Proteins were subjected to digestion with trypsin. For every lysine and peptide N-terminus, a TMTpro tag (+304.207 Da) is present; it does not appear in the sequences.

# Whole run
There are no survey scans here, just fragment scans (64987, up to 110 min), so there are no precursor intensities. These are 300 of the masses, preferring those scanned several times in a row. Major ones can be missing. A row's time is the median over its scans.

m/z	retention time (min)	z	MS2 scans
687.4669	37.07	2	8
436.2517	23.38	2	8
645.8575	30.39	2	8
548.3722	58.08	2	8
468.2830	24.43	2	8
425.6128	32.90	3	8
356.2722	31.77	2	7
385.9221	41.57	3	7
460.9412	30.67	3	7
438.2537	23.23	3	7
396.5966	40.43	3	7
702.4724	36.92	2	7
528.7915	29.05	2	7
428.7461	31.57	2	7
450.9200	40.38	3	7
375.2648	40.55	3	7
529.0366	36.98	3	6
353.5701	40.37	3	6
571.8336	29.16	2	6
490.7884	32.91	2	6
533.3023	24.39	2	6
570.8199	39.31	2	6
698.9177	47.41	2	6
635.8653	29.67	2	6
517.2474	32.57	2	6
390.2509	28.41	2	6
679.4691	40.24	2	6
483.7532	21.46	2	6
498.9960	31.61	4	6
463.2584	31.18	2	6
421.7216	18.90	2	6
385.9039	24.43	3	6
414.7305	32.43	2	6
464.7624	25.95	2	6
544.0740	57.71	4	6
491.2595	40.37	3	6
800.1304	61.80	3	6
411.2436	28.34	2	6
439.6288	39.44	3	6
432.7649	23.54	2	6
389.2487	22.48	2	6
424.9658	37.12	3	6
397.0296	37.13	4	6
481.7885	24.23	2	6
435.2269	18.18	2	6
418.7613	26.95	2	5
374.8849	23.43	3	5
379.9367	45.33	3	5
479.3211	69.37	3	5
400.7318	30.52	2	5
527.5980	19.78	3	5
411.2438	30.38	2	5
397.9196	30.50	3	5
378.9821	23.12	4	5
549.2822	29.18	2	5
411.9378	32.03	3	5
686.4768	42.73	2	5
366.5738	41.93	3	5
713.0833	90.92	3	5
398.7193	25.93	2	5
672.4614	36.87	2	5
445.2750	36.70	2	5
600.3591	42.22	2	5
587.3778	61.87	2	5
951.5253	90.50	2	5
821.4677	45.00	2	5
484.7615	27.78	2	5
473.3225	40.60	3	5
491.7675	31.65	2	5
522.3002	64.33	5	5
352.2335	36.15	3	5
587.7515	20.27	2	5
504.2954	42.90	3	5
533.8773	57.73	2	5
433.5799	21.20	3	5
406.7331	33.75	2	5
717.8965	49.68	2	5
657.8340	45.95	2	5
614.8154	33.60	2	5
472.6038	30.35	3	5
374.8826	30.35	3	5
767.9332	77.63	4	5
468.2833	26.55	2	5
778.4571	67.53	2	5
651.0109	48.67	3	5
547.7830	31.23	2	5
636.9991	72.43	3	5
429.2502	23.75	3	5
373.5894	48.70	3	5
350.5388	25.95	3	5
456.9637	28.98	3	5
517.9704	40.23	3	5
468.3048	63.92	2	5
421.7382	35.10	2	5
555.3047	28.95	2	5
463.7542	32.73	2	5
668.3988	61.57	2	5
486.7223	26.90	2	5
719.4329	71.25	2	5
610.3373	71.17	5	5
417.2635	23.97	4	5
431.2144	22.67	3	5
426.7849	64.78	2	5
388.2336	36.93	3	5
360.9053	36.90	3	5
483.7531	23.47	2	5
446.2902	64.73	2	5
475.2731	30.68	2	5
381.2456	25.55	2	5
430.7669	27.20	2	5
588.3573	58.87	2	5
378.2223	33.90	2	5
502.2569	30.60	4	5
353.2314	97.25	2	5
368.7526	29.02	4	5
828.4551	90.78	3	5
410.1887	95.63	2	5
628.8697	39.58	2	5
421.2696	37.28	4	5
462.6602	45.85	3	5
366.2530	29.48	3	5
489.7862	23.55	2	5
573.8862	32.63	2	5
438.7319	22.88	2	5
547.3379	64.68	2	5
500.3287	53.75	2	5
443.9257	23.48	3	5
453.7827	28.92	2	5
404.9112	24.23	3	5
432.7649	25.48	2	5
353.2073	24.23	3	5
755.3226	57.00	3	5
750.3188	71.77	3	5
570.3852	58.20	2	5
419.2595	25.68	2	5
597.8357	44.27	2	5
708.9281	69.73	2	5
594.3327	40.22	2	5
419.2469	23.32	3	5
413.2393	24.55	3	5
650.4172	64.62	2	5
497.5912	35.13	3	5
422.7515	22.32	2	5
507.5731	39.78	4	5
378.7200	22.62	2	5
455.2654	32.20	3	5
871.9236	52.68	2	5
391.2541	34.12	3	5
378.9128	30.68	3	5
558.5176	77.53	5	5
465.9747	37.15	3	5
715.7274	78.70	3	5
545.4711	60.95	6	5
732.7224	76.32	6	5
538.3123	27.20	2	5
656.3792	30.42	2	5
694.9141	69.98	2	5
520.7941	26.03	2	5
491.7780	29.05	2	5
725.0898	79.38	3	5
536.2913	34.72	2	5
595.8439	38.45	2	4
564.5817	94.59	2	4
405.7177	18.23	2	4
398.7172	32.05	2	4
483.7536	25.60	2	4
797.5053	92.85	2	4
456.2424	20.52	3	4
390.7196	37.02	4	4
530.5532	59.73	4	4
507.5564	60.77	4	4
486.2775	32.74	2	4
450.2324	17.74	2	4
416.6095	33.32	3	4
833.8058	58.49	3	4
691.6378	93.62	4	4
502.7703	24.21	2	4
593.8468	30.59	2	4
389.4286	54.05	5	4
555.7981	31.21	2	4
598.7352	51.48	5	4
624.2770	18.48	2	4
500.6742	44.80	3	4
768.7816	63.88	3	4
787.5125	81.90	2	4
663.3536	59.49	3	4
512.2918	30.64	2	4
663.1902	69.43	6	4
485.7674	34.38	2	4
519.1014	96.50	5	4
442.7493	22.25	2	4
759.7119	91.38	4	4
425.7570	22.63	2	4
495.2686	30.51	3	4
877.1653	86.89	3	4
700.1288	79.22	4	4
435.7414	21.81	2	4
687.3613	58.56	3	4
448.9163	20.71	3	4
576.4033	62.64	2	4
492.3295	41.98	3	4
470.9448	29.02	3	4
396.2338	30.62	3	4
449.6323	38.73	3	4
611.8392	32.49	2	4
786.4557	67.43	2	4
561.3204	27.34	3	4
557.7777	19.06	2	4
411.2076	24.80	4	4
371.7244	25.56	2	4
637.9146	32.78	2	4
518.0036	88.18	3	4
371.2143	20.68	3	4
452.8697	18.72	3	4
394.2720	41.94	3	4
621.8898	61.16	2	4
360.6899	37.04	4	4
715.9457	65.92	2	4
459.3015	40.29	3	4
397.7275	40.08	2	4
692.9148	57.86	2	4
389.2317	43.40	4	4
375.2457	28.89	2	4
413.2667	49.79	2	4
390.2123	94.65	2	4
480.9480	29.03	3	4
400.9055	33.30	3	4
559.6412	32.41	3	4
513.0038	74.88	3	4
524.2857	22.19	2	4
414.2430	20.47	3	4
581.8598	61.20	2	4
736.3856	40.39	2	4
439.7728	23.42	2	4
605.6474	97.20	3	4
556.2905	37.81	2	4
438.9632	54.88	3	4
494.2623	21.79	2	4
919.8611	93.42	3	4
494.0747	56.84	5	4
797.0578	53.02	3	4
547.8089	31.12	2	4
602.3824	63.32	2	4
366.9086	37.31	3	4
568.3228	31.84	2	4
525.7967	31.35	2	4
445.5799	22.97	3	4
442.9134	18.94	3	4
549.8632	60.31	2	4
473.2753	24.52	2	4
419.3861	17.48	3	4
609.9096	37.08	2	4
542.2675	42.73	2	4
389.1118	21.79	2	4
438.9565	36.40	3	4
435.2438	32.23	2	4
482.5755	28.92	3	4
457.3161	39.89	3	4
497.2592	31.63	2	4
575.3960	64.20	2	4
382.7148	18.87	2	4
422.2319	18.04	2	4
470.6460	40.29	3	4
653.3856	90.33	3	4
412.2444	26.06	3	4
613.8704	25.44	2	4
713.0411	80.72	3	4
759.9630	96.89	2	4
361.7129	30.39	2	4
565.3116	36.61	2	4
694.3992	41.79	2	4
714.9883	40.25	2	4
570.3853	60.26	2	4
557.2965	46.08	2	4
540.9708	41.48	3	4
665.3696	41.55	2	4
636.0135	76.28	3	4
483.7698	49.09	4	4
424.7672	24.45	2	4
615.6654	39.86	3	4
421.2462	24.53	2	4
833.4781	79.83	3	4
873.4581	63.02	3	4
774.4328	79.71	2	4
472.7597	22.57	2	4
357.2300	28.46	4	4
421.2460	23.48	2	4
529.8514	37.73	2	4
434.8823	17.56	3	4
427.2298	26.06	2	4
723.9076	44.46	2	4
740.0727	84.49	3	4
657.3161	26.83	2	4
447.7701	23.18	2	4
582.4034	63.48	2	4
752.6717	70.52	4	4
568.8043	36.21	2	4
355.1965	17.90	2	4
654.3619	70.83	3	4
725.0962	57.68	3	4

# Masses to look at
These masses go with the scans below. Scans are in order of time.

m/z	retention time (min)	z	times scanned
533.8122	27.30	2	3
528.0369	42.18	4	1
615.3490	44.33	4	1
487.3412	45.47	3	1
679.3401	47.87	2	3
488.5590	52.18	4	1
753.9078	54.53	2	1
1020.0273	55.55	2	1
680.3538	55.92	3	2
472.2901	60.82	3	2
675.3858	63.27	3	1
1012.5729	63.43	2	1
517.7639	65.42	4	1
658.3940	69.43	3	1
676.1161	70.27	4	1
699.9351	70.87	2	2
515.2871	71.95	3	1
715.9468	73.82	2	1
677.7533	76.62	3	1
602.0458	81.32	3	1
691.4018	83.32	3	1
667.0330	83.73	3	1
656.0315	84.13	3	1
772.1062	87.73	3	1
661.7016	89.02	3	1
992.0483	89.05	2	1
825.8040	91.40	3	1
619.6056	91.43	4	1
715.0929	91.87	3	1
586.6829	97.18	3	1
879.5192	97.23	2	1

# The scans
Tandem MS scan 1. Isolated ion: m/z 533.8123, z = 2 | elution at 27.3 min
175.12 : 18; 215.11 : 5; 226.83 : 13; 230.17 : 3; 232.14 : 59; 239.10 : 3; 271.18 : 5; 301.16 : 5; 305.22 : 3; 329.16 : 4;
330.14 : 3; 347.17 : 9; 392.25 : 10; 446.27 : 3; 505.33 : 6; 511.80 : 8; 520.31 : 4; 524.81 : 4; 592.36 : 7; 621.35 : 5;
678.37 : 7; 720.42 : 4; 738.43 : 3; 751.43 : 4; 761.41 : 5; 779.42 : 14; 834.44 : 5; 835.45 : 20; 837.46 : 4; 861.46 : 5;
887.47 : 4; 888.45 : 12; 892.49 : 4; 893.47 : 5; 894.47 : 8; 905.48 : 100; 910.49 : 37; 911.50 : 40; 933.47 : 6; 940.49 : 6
Rank 1: SQTGTIR
ID confidence: 0.99
Annotated peaks: {"y1+": 175.12, "y2-NH3+": 271.18, "intact tag": 305.22, "b1+": 392.25, "y4+": 446.27, "b2+": 520.31, "precursor-H2O++": 524.81, "b3+": 621.35, "b4+": 678.37, "a5+": 751.43, "b5-H2O+": 761.41, "b5+": 779.42}
Another precursor seems to contribute: SLSGADGR [z=2] - y2+ 232.14, y3+ 347.17, b2+ 505.33, b3+ 592.36, b5+ 720.42, b6+ 835.45

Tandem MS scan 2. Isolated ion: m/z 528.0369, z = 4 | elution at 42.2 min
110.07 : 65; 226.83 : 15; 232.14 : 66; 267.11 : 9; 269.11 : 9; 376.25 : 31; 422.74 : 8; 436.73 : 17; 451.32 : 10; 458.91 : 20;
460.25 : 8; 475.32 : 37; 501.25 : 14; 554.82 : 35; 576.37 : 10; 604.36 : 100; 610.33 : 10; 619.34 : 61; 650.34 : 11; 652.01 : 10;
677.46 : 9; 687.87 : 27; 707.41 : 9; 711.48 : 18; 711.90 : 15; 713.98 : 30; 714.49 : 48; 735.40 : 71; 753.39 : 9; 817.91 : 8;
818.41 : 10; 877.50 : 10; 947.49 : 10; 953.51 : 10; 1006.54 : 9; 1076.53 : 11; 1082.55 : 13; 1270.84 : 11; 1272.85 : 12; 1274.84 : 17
Rank 1: AVEMHETVEKDGR
ID confidence: 0.99
Annotated peaks: {"imm H": 110.07, "y2+": 232.14, "internal HE": 267.11, "internal MH": 269.11, "b1+": 376.25, "b5++": 436.73, "y9+++": 458.91, "b2+": 475.32, "b6++": 501.25, "y7++": 554.82, "a3+": 576.37, "b3+": 604.36, "y8-H2O++": 610.33, "y8++": 619.34, "y9++": 687.87, "a4+": 707.41, "b4+": 735.40, "y10++": 753.39, "y11++": 817.91, "y11++ isotope": 818.41}

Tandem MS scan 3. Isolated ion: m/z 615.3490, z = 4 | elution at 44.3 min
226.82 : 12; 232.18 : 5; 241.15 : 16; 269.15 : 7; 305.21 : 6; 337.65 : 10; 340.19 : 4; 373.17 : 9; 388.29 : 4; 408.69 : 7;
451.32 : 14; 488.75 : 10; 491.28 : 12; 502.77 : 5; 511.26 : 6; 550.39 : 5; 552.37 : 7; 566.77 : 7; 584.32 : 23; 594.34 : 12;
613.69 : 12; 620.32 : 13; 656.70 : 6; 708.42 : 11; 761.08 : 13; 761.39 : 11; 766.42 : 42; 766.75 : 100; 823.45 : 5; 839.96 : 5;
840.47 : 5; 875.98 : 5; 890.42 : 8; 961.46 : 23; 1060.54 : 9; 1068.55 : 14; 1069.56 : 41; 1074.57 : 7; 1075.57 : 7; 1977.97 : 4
Rank 1: ADELRDQAKDQEK
ID confidence: 0.99
Annotated peaks: {"intact tag": 305.21, "y1+": 451.32, "b2+": 491.28, "b6++": 502.77, "b10+++": 584.32, "y10+++": 613.69, "b3+": 620.32, "y11+++": 656.70, "y3+": 708.42, "y4+": 823.45, "b10++": 875.98}

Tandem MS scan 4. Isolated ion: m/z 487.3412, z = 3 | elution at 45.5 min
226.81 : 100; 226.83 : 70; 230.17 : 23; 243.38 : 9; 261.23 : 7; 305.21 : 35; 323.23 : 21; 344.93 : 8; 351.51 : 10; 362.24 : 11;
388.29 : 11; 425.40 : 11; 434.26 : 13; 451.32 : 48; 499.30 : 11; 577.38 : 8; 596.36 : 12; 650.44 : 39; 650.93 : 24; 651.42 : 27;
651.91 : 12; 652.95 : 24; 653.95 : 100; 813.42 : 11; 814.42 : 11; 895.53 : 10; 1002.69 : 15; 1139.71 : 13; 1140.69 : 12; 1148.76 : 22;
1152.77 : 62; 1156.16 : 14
Rank 1: unidentified

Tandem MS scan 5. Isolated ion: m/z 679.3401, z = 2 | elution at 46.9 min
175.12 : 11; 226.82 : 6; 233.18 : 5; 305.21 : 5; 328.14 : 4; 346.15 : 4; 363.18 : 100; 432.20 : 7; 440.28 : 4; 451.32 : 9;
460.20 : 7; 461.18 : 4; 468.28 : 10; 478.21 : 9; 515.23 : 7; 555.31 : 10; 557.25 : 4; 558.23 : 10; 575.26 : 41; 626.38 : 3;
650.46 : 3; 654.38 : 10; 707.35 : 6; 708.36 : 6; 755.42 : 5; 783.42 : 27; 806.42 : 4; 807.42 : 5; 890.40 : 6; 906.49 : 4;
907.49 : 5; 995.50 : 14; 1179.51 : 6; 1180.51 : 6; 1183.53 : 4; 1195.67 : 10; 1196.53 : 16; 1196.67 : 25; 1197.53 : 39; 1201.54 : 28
Rank 1: YSVEPN(deam)GMR
ID confidence: 0.99
Annotated peaks: {"y1+": 175.12, "intact tag": 305.21, "y3-NH3+": 346.15, "y3+": 363.18, "a1+": 440.28, "y4-H2O+": 460.20, "y4-NH3+": 461.18, "b1+": 468.28, "y4+": 478.21, "b2+": 555.31, "y5-NH3+": 558.23, "y5+": 575.26, "a3+": 626.38, "b3+": 654.38, "a4+": 755.42, "b4+": 783.42, "y8+": 890.40, "b6+": 995.50}

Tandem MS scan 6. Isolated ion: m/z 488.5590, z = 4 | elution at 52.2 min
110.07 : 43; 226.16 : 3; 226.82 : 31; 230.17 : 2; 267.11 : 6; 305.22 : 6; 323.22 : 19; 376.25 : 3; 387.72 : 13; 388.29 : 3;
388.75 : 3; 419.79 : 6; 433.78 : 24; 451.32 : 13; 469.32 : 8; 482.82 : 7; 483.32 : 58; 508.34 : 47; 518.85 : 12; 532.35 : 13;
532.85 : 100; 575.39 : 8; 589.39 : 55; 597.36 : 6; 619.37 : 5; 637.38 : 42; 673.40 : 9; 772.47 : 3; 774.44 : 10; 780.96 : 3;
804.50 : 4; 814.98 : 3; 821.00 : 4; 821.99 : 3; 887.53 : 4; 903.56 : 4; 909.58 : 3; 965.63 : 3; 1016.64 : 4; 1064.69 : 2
Rank 1: VIDKLHADK
ID confidence: 0.98
Annotated peaks: {"imm H": 110.07, "y1++": 226.16, "intact tag": 305.22, "y4++": 387.72, "y1+": 451.32, "b4++": 532.85, "b5++": 589.39, "y3-H2O+": 619.37, "y3+": 637.38, "y4+": 774.44, "y5+": 887.53, "b4+": 1064.69}

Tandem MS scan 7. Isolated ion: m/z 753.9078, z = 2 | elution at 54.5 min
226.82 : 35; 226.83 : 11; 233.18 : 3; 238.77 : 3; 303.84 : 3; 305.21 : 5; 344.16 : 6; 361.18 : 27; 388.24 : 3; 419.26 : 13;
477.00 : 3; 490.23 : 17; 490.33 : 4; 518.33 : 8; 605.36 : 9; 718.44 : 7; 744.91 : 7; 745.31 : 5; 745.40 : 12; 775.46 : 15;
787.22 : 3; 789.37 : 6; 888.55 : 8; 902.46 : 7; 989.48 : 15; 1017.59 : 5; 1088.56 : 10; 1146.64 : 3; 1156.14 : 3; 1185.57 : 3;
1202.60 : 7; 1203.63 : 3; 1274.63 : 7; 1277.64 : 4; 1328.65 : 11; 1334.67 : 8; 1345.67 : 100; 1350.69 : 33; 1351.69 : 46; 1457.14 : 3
Rank 1: NVSLGIEEGER
ID confidence: 0.99
Annotated peaks: {"intact tag": 305.21, "y3-NH3+": 344.16, "y3+": 361.18, "b1+": 419.26, "y4+": 490.23, "a2+": 490.33, "b2+": 518.33, "b3+": 605.36, "b4+": 718.44, "precursor-H2O++": 744.91, "precursor-NH3++": 745.40, "b5+": 775.46, "y7+": 789.37, "b6+": 888.55, "y8+": 902.46, "y9+": 989.48, "b7+": 1017.59, "y10+": 1088.56, "b8+": 1146.64}

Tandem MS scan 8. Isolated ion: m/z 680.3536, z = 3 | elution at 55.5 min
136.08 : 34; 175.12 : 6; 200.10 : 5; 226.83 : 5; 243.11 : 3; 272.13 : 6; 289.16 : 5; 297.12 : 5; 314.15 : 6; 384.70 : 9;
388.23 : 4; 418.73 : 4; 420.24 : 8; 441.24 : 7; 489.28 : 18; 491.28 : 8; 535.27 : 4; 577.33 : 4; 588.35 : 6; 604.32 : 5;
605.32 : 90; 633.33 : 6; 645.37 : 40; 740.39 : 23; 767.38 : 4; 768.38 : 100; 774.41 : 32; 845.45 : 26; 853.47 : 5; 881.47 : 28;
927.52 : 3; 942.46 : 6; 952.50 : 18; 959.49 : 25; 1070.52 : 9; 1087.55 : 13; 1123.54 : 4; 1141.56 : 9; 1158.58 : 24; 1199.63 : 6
Rank 1: DANYIAQNAEGVTVNR
ID confidence: 0.99
Annotated peaks: {"imm Y": 136.08, "y1+": 175.12, "internal AQ": 200.10, "internal QN": 243.11, "y2-NH3+": 272.13, "y2+": 289.16, "internal AQN": 314.15, "y3+": 388.23, "b1+": 420.24, "y4+": 489.28, "b2+": 491.28, "y10-H2O++": 535.27, "a3+": 577.33, "y5+": 588.35, "b3+": 605.32, "y6+": 645.37, "a4+": 740.39, "b4+": 768.38, "y7+": 774.41, "y8+": 845.45, "a5+": 853.47, "b5+": 881.47, "y9-NH3+": 942.46, "b6+": 952.50, "y9+": 959.49, "y10-NH3+": 1070.52, "y10+": 1087.55, "y11-NH3+": 1141.56, "y11+": 1158.58}

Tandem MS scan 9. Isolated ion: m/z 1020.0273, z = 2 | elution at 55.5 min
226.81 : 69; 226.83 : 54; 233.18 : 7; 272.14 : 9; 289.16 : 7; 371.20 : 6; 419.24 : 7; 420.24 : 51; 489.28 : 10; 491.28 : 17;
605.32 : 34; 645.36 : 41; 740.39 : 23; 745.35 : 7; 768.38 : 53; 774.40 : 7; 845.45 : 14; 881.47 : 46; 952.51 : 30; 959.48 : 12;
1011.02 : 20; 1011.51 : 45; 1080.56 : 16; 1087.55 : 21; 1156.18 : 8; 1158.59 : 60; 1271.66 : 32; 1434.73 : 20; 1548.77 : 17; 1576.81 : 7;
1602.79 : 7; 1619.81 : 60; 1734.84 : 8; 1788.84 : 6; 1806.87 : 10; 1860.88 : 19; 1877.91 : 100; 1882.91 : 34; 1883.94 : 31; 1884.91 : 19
The same neutral mass as scan 8, in a different charge state and at about the same time. The peaks in common include scan 8's y2+, y4+, y6+, y7+, y8+, y9+, y10+ and y11+.
Rank 1: DANYIAQNAEGVTVNR
ID confidence: 0.99
Annotated peaks: {"y2-NH3+": 272.14, "y2+": 289.16, "y3-NH3+": 371.20, "b1+": 420.24, "y4+": 489.28, "b2+": 491.28, "b3+": 605.32, "y6+": 645.36, "a4+": 740.39, "b4+": 768.38, "y7+": 774.40, "y8+": 845.45, "b5+": 881.47, "b6+": 952.51, "y9+": 959.48, "precursor-H2O++": 1011.02, "precursor-NH3++": 1011.51, "b7+": 1080.56, "y10+": 1087.55, "y11+": 1158.59, "y12+": 1271.66, "y13+": 1434.73, "y14+": 1548.77, "y15-NH3+": 1602.79, "y15+": 1619.81}

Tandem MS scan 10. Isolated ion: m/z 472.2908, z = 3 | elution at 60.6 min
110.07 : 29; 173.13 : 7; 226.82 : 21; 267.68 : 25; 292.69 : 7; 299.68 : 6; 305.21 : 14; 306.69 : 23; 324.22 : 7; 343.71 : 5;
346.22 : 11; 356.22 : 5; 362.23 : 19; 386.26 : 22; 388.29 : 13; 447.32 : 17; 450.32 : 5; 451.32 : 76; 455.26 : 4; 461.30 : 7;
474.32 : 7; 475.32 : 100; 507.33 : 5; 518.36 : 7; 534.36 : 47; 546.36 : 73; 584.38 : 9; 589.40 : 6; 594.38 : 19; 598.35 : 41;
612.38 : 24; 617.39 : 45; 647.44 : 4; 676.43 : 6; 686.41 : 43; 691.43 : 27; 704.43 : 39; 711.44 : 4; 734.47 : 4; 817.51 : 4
Rank 1: GLAASLM(ox)K
ID confidence: 0.99
Annotated peaks: {"y2-CH4SO++": 267.68, "y2++": 299.68, "intact tag": 305.21, "y3-CH4SO++": 324.22, "y3++": 356.22, "b1+": 362.23, "a2+": 447.32, "y1+": 451.32, "b2+": 475.32, "a3+": 518.36, "y2-CH4SO+": 534.36, "b3+": 546.36, "a4+": 589.40, "y2+": 598.35, "b4+": 617.39, "y3-CH4SO+": 647.44, "a5+": 676.43, "b5-H2O+": 686.41, "b5+": 704.43, "y3+": 711.44, "y4-CH4SO+": 734.47, "b6+": 817.51}

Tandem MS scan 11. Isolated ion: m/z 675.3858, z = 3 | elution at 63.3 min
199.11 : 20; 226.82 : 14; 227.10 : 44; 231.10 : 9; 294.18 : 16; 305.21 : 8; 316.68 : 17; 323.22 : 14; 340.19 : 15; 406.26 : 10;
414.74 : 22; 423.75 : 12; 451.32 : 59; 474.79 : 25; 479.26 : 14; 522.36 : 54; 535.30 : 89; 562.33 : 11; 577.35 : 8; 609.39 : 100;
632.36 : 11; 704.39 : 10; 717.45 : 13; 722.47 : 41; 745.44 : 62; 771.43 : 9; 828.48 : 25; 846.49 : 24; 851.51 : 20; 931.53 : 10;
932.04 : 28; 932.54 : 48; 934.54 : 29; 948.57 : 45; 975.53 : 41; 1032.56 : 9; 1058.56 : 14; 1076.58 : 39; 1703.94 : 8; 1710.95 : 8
Rank 1: TEPLTETPELSAK
ID confidence: 0.99
Annotated peaks: {"internal TP": 199.11, "internal EP": 227.10, "internal TE": 231.10, "intact tag": 305.21, "internal EPL": 340.19, "b1+": 406.26, "y1+": 451.32, "y6++": 474.79, "y2+": 522.36, "b2+": 535.30, "y3+": 609.39, "b3+": 632.36, "a4+": 717.45, "y4+": 722.47, "b4+": 745.44, "b5-H2O+": 828.48, "b5+": 846.49, "y5+": 851.51, "y6-NH3+": 931.53, "y6+": 948.57, "b6+": 975.53, "b7-H2O+": 1058.56, "b7+": 1076.58}

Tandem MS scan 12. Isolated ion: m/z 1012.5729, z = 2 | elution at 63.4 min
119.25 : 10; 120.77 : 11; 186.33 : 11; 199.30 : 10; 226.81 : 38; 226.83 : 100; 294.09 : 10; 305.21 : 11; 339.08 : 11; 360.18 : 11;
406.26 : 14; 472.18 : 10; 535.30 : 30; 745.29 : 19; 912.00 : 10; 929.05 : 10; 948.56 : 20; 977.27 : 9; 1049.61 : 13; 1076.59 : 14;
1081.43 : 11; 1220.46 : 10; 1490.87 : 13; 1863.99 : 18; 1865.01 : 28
Same neutral mass as scan 11, in a different charge state and at about the same time. Recurring here: scan 11's b1+, b2+, b7+ and y6+.
Rank 1: TEPLTETPELSAK
ID confidence: 0.90
Annotated peaks: {"intact tag": 305.21, "b1+": 406.26, "b2+": 535.30, "y6+": 948.56, "y7+": 1049.61, "b7+": 1076.59}

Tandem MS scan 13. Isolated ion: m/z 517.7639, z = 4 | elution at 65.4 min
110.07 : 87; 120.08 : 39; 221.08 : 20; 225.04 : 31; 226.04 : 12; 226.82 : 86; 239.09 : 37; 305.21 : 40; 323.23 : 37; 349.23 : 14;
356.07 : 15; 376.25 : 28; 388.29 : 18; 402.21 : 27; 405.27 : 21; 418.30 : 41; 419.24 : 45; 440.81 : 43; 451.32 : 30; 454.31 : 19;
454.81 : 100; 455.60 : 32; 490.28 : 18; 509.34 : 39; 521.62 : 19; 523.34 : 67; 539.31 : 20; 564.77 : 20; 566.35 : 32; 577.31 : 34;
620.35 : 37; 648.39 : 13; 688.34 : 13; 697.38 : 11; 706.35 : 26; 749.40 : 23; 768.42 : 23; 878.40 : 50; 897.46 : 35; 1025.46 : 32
Rank 1: none found

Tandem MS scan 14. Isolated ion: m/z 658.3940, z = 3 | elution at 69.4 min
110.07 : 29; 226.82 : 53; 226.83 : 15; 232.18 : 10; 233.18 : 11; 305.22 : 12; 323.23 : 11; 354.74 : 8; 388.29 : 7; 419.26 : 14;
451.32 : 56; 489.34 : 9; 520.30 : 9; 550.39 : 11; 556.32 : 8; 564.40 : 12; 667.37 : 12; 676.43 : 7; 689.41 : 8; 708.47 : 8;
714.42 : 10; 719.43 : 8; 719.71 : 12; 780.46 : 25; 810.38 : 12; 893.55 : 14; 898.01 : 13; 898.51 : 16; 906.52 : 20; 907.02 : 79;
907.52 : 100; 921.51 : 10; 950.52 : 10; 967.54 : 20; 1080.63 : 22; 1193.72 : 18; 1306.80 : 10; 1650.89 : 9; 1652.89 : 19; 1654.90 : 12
Rank 1: NTFLIISGDKTR
ID confidence: 0.99
Annotated peaks: {"intact tag": 305.22, "y3++": 354.74, "b1+": 419.26, "b2+": 520.30, "b3+": 667.37, "y3+": 708.47, "b4+": 780.46, "b5+": 893.55, "y6-NH3+": 950.52, "y6+": 967.54, "y7+": 1080.63, "y8+": 1193.72, "y9+": 1306.80}

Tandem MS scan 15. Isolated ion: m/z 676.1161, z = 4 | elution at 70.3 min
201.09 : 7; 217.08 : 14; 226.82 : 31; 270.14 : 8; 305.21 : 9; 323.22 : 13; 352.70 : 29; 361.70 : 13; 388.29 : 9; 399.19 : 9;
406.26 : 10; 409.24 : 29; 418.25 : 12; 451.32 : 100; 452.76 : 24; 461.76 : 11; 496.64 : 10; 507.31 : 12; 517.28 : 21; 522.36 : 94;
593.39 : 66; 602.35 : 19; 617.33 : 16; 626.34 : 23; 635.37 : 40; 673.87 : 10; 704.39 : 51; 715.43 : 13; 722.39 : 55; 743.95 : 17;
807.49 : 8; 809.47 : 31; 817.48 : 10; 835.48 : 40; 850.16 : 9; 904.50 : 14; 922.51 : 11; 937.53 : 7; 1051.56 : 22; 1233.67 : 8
Rank 1: TTQSISEVTLAAEEQSEAAK
ID confidence: 0.99
Annotated peaks: {"internal AE": 201.09, "internal SE": 217.08, "intact tag": 305.21, "b1+": 406.26, "y1+": 451.32, "b2+": 507.31, "y2+": 522.36, "y3+": 593.39, "b3+": 635.37, "b4-H2O+": 704.39, "b4+": 722.39, "a5+": 807.49, "y5+": 809.47, "b5-H2O+": 817.48, "b5+": 835.48, "b6-H2O+": 904.50, "b6+": 922.51, "y6+": 937.53, "b7+": 1051.56, "b9-H2O+": 1233.67}

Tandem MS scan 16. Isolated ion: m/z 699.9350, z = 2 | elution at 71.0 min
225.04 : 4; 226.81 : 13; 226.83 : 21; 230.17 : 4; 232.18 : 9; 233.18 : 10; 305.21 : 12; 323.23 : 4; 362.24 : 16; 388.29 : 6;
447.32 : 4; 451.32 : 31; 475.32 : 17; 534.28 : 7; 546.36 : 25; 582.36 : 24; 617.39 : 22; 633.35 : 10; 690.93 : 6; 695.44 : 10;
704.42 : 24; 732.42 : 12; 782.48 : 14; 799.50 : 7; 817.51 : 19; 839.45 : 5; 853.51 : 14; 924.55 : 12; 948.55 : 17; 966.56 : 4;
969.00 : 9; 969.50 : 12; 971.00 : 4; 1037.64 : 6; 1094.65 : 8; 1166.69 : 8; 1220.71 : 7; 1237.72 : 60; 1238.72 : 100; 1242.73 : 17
Against scan 10, this peptide measures about 16.00 Da lighter. Shared peaks include that scan's b1+, b2+, b3+, b4+, b5+, b6+ and y1+. Shifted by that mass: scan 10's y2+ to 582.36, y3+ to 695.44.
Rank 1: GLAASLMK
ID confidence: 0.99
Annotated peaks: {"intact tag": 305.21, "b1+": 362.24, "a2+": 447.32, "y1+": 451.32, "b2+": 475.32, "b3+": 546.36, "y2+": 582.36, "b4+": 617.39, "precursor-H2O++": 690.93, "y3+": 695.44, "b5+": 704.42, "y4+": 782.48, "b6-H2O+": 799.50, "b6+": 817.51, "y5+": 853.51, "y6+": 924.55, "b7+": 948.55, "y7+": 1037.64}

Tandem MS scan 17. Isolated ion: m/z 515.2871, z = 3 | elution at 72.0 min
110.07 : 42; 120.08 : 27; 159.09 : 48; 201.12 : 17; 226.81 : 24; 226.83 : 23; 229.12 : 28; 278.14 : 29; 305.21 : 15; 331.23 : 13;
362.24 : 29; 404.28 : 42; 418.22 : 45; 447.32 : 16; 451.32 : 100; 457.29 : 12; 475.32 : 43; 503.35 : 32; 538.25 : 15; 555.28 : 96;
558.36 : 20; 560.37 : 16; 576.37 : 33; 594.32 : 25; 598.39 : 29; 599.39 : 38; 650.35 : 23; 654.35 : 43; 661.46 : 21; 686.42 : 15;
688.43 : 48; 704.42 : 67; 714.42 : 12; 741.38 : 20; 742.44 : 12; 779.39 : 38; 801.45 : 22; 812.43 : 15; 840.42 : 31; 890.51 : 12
Rank 1: GITQWVHGWR
ID confidence: 0.99
Annotated peaks: {"imm H": 110.07, "imm W": 159.09, "y4++": 278.14, "intact tag": 305.21, "b1+": 362.24, "y3+": 418.22, "a2+": 447.32, "b2+": 475.32, "y4-NH3+": 538.25, "y4+": 555.28, "b3-H2O+": 558.36, "b3+": 576.37, "y5+": 654.35, "b4-H2O+": 686.42, "b4+": 704.42, "y6+": 840.42, "b5+": 890.51}

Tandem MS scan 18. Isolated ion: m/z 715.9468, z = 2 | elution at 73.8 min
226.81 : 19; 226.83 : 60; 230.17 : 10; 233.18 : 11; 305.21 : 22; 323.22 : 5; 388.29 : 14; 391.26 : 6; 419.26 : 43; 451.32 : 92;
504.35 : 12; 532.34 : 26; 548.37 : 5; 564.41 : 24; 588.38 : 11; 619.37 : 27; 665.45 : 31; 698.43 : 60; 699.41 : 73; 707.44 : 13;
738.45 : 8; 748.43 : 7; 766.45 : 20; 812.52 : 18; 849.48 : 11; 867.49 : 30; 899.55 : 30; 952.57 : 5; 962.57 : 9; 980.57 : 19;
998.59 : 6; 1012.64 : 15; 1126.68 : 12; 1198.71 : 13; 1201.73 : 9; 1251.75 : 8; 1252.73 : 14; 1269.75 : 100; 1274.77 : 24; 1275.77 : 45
Rank 1: NLSFTLK
ID confidence: 0.99
Annotated peaks: {"intact tag": 305.21, "a1+": 391.26, "b1+": 419.26, "y1+": 451.32, "a2+": 504.35, "b2+": 532.34, "y2+": 564.41, "b3+": 619.37, "y3+": 665.45, "precursor-NH3++": 707.44, "a4+": 738.45, "b4-H2O+": 748.43, "b4+": 766.45, "y4+": 812.52, "b5-H2O+": 849.48, "b5+": 867.49, "y5+": 899.55, "b6-H2O+": 962.57, "b6+": 980.57, "y6+": 1012.64}

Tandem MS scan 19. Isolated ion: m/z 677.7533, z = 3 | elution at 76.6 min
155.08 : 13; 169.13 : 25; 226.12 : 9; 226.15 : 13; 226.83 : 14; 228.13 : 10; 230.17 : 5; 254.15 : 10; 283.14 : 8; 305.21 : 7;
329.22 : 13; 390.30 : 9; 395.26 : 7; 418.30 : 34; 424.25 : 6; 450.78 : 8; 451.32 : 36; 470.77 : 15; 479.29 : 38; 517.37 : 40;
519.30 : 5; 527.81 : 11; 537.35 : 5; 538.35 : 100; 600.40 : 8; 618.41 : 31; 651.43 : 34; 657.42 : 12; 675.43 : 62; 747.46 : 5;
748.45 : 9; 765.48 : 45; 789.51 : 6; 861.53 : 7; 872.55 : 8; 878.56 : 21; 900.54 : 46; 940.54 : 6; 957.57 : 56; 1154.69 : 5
Rank 1: IVTGPQGPVLNLSK
ID confidence: 0.99
Annotated peaks: {"internal GP": 155.08, "internal PQ": 226.12, "internal LN": 228.13, "internal GPV": 254.15, "internal GPQ": 283.14, "intact tag": 305.21, "a1+": 390.30, "b1+": 418.30, "internal PVLN": 424.25, "y1+": 451.32, "b2+": 517.37, "y2+": 538.35, "b3-H2O+": 600.40, "b3+": 618.41, "y3+": 651.43, "b4-H2O+": 657.42, "b4+": 675.43, "y4-NH3+": 748.45, "y4+": 765.48, "y5-NH3+": 861.53, "a6+": 872.55, "y5+": 878.56, "b6+": 900.54, "b7-NH3+": 940.54, "b7+": 957.57}

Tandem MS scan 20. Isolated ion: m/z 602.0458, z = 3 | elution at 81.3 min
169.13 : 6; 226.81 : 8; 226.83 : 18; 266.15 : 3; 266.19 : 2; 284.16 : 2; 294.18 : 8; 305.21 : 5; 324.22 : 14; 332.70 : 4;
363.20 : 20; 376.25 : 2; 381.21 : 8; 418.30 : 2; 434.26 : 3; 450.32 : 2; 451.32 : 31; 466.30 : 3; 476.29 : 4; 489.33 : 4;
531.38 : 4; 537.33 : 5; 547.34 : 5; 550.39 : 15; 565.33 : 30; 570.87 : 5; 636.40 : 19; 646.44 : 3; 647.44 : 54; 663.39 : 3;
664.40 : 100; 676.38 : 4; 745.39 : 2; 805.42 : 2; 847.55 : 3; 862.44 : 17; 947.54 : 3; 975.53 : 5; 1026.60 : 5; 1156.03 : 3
Rank 1: PYVPPVSLPVK
ID confidence: 0.99
Annotated peaks: {"internal PVS-H2O": 266.15, "internal PVS": 284.16, "internal VPP": 294.18, "intact tag": 305.21, "y3++": 324.22, "internal PPVS": 381.21, "y1+": 451.32, "a2+": 537.33, "y2+": 550.39, "b2+": 565.33, "y8++": 570.87, "a3+": 636.40, "y3+": 647.44, "b3+": 664.40, "y5+": 847.55, "b7-H2O+": 1026.60}

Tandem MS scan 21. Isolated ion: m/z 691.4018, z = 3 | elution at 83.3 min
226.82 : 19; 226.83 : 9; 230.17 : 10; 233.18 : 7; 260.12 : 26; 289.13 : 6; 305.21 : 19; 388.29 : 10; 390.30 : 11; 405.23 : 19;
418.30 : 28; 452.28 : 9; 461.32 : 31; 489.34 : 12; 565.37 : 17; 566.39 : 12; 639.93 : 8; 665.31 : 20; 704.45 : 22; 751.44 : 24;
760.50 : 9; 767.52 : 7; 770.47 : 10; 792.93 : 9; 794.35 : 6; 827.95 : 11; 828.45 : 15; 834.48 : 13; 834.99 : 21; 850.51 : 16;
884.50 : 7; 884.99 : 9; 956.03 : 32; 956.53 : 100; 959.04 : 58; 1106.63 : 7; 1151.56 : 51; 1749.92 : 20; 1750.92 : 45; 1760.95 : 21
Rank 1: LAKPLFEMEVMR
ID confidence: 0.99
Annotated peaks: {"y2-NH3+": 289.13, "intact tag": 305.21, "a1+": 390.30, "y3+": 405.23, "b1+": 418.30, "b3++": 461.32, "b2+": 489.34, "b5++": 566.39, "b6++": 639.93, "y5+": 665.31, "b7++": 704.45, "y6+": 794.35, "y11++": 827.95, "y11++ isotope": 828.45, "b9++": 834.48, "b9++ isotope": 834.99, "y9+": 1151.56}

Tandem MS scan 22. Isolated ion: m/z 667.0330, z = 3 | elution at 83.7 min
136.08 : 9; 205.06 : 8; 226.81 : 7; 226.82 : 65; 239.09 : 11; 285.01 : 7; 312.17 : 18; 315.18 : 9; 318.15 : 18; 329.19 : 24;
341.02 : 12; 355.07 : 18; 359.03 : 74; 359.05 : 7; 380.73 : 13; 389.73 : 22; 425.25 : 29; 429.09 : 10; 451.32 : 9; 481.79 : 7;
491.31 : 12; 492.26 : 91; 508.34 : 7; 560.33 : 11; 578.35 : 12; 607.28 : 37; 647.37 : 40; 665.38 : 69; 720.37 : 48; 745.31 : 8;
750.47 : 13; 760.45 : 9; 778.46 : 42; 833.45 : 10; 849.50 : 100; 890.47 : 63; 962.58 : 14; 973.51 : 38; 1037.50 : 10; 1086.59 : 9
Rank 1: SVSSLAIM(ox)GLIDYPGR
ID confidence: 0.99
Annotated peaks: {"imm Y": 136.08, "internal M(ox)G": 205.06, "y3-NH3+": 312.17, "internal IM(ox)G": 318.15, "y3+": 329.19, "b2+": 491.31, "y4+": 492.26, "b3-H2O+": 560.33, "b3+": 578.35, "y5+": 607.28, "b4-H2O+": 647.37, "b4+": 665.38, "y6+": 720.37, "a5+": 750.47, "b5-H2O+": 760.45, "b5+": 778.46, "y7+": 833.45, "b6+": 849.50, "y8+": 890.47, "b7+": 962.58, "y9-CH4SO+": 973.51, "y9+": 1037.50, "y10-CH4SO+": 1086.59}

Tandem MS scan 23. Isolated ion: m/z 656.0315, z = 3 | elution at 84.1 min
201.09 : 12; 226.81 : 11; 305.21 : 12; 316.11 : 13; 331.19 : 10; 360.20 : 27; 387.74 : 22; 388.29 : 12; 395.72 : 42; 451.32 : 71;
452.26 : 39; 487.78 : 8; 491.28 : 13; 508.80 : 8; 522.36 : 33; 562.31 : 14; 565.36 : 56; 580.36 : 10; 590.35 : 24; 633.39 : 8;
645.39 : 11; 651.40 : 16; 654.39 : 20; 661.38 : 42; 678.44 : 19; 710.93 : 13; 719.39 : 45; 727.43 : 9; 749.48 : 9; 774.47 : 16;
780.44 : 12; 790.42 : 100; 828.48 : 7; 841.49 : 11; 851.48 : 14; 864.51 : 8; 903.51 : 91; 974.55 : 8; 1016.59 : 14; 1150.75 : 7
Rank 1: none found
A peptide near this m/z would explain some peaks: EQVLEIVAEEAK [z=3] - y1+ 451.32, y2+ 522.36, b2+ 562.31, y3+ 651.40, b3+ 661.38, b4+ 774.47, y4+ 780.44, y5+ 851.48, b5+ 903.51, b6+ 1016.59

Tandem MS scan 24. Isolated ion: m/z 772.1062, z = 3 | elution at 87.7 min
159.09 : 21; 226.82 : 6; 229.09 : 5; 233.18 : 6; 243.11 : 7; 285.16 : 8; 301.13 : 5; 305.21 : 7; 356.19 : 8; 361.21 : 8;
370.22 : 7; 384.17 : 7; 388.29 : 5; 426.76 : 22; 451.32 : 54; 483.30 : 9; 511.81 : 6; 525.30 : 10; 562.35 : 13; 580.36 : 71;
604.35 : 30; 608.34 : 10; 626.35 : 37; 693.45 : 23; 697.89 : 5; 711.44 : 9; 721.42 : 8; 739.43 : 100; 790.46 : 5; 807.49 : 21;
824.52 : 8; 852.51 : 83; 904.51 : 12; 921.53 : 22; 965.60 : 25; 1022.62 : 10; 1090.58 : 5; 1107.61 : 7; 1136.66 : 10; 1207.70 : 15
Rank 1: GYTLILGNAWNNLEK
ID confidence: 0.99
Annotated peaks: {"imm W": 159.09, "internal NN": 229.09, "internal GNA": 243.11, "internal LGN": 285.16, "internal WN": 301.13, "intact tag": 305.21, "internal LGNA": 356.19, "y1+": 451.32, "b2+": 525.30, "y2-H2O+": 562.35, "y2+": 580.36, "b3-H2O+": 608.34, "b3+": 626.35, "y3+": 693.45, "a4+": 711.44, "b4-H2O+": 721.42, "b4+": 739.43, "y4-NH3+": 790.46, "y4+": 807.49, "a5+": 824.52, "b5+": 852.51, "y5-NH3+": 904.51, "y5+": 921.53, "b6+": 965.60, "b7+": 1022.62, "y6-NH3+": 1090.58, "y6+": 1107.61, "b8+": 1136.66, "b9+": 1207.70}

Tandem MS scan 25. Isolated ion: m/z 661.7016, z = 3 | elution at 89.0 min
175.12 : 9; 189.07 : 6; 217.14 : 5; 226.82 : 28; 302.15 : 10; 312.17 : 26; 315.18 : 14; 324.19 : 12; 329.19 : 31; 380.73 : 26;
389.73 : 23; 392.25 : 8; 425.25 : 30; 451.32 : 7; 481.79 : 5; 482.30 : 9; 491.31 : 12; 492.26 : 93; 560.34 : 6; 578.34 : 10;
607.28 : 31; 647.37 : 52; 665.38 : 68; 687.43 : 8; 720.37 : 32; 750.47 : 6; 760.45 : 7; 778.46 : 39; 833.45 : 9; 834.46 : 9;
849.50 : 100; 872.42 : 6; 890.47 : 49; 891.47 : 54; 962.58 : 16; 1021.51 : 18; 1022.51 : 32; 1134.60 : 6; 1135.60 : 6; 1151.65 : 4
Compared with scan 22, the neutral mass is about 15.99 Da lighter. Shared peaks include scan 22's b6+, b7+, y3+, y4+, y5+, y6+, y7+ and y8+. Shifted by that mass: that scan's y9+ to 1021.51.
Rank 1: SVSSLAIMGLIDYPGR
ID confidence: 0.99
Annotated peaks: {"y1+": 175.12, "internal MG": 189.07, "internal IMG": 302.15, "y3-NH3+": 312.17, "y3+": 329.19, "b1+": 392.25, "b2+": 491.31, "y4+": 492.26, "b3-H2O+": 560.34, "b3+": 578.34, "y5+": 607.28, "b4-H2O+": 647.37, "b4+": 665.38, "y6+": 720.37, "a5+": 750.47, "b5-H2O+": 760.45, "b5+": 778.46, "y7+": 833.45, "b6+": 849.50, "y8+": 890.47, "y8+ isotope": 891.47, "b7+": 962.58, "y9+": 1021.51, "y10+": 1134.60, "y10+ isotope": 1135.60}

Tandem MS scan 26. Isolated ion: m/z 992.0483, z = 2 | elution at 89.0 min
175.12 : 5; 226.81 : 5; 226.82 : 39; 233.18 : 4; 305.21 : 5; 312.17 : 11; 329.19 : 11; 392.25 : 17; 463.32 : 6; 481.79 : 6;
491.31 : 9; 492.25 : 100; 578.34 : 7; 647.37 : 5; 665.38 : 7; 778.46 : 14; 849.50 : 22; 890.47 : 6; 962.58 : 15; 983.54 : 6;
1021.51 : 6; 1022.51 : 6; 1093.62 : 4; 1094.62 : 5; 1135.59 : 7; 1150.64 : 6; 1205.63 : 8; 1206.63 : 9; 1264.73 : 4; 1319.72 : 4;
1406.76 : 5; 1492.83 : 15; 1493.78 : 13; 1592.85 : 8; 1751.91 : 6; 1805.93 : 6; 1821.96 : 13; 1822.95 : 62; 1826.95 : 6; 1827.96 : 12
The same neutral mass as scan 25, at another charge and at about the same time. Shared peaks include scan 25's b5+, b6+, b7+, y1+, y3+, y4+, y8+ and y9+.
Rank 1: SVSSLAIMGLIDYPGR
ID confidence: 0.99
Annotated peaks: {"y1+": 175.12, "intact tag": 305.21, "y3-NH3+": 312.17, "y3+": 329.19, "b1+": 392.25, "a2+": 463.32, "b2+": 491.31, "y4+": 492.25, "b3+": 578.34, "b4-H2O+": 647.37, "b4+": 665.38, "b5+": 778.46, "b6+": 849.50, "y8+": 890.47, "b7+": 962.58, "precursor-NH3++": 983.54, "y9+": 1021.51, "y9+ isotope": 1022.51, "b8+": 1093.62, "b8+ isotope": 1094.62, "b9+": 1150.64, "y11+": 1205.63, "y11+ isotope": 1206.63}

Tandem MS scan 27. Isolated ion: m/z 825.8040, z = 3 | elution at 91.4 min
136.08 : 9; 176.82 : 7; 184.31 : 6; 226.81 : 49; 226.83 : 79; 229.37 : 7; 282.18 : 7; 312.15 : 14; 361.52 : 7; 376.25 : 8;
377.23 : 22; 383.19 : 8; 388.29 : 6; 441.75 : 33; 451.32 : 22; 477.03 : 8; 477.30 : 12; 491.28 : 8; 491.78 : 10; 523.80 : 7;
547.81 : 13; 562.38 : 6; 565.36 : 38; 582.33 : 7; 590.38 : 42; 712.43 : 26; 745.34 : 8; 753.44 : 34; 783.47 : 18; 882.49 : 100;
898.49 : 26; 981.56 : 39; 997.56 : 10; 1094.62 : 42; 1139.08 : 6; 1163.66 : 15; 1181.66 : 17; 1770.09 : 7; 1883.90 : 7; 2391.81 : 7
Rank 1: ATLYEVISLSPVDAFNK
ID confidence: 0.99
Annotated peaks: {"imm Y": 136.08, "internal PVD": 312.15, "b1+": 376.25, "internal PVDA": 383.19, "y1+": 451.32, "b2+": 477.30, "y7++": 547.81, "a3+": 562.38, "y2+": 565.36, "b3+": 590.38, "y3+": 712.43, "b4+": 753.44, "y4+": 783.47, "b5+": 882.49, "y5+": 898.49, "b6+": 981.56, "y6+": 997.56, "b8-H2O+": 1163.66}

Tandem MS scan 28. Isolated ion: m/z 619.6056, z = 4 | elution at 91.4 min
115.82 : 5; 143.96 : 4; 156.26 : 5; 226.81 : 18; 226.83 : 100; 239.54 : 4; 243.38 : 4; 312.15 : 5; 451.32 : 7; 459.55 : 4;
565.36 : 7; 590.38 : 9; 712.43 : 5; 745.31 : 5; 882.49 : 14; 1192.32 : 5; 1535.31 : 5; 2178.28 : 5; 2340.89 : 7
Same neutral mass as scan 27, in a different charge state and at about the same time. The peaks in common include that scan's b3+, b5+, y1+, y2+ and y3+.
Rank 1: ATLYEVISLSPVDAFNK
ID confidence: 0.90
Annotated peaks: {"y1+": 451.32, "y2+": 565.36, "b3+": 590.38, "y3+": 712.43, "b5+": 882.49}

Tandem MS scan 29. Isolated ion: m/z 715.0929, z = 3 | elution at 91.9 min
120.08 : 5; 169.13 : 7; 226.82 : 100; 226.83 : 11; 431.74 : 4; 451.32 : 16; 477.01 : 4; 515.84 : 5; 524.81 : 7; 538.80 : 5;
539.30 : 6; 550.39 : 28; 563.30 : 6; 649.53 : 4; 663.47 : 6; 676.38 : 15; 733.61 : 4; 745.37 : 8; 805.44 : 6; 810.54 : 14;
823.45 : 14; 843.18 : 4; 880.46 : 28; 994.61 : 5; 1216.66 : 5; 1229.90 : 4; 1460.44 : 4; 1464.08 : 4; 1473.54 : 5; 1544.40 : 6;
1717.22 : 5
Rank 1: EEIFGPVASVFIVK
ID confidence: 0.99
Annotated peaks: {"imm F": 120.08, "y1+": 451.32, "y2+": 550.39, "b2+": 563.30, "y3+": 663.47, "b3+": 676.38, "b4-H2O+": 805.44, "y4+": 810.54, "b4+": 823.45, "b9-H2O+": 1216.66}

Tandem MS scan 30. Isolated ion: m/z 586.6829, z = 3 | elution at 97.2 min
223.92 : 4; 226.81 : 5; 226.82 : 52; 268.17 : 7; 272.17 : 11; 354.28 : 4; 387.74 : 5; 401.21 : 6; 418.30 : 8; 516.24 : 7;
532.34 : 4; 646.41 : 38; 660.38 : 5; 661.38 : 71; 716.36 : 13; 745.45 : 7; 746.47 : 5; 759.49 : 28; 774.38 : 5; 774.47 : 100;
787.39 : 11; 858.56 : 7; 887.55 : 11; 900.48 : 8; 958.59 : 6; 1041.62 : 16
Rank 1: VLEIVLASLDEPR
ID confidence: 0.99
Annotated peaks: {"y2+": 272.17, "y3+": 401.21, "y4+": 516.24, "b3+": 646.41, "y6+": 716.36, "b4+": 759.49, "y7+": 787.39, "b5+": 858.56, "y8+": 900.48}

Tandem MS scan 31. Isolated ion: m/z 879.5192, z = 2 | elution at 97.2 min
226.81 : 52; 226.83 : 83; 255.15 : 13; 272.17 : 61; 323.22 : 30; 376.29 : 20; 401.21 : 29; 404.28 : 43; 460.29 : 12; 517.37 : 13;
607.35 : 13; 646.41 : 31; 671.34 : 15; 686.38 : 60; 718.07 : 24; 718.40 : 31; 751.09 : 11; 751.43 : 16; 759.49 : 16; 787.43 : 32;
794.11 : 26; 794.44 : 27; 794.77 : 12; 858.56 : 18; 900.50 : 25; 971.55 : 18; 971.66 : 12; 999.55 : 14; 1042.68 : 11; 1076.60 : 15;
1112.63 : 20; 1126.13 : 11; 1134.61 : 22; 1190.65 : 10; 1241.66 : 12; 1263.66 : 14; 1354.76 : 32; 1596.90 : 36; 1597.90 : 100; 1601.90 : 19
The same neutral mass as scan 30, at another charge and at about the same time. The peaks in common include scan 30's b3+, b4+, b5+, y2+ and y3+.
Rank 1: VLEIVLASLDEPR
ID confidence: 0.99
Annotated peaks: {"y2-NH3+": 255.15, "y2+": 272.17, "a1+": 376.29, "y3+": 401.21, "b1+": 404.28, "b2+": 517.37, "b3+": 646.41, "b4+": 759.49, "b5+": 858.56, "y9+": 999.55, "b7+": 1042.68, "y10+": 1112.63, "y12+": 1354.76}

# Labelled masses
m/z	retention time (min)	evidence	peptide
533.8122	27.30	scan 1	SQTGTIR
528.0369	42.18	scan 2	AVEMHETVEKDGR
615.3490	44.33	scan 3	ADELRDQAKDQEK
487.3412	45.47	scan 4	unknown
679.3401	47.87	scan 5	YSVEPN(deam)GMR
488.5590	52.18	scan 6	VIDKLHADK
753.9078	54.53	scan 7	NVSLGIEEGER
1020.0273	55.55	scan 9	DANYIAQNAEGVTVNR
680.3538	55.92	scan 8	DANYIAQNAEGVTVNR
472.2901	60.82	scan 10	GLAASLM(ox)K
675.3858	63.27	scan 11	TEPLTETPELSAK
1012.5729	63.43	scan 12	TEPLTETPELSAK
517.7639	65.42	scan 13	unknown
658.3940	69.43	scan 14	NTFLIISGDKTR
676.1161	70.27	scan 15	TTQSISEVTLAAEEQSEAAK
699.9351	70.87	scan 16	GLAASLMK
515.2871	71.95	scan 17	GITQWVHGWR
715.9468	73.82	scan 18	NLSFTLK
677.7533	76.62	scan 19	IVTGPQGPVLNLSK
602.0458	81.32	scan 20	PYVPPVSLPVK
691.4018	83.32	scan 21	LAKPLFEMEVMR
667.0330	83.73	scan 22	SVSSLAIM(ox)GLIDYPGR
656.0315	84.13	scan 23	unknown
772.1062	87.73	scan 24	GYTLILGNAWNNLEK
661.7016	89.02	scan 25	SVSSLAIMGLIDYPGR
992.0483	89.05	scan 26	SVSSLAIMGLIDYPGR
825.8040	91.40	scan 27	ATLYEVISLSPVDAFNK
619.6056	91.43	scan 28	ATLYEVISLSPVDAFNK
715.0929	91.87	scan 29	EEIFGPVASVFIVK
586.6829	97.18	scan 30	VLEIVLASLDEPR
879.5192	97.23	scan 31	VLEIVLASLDEPR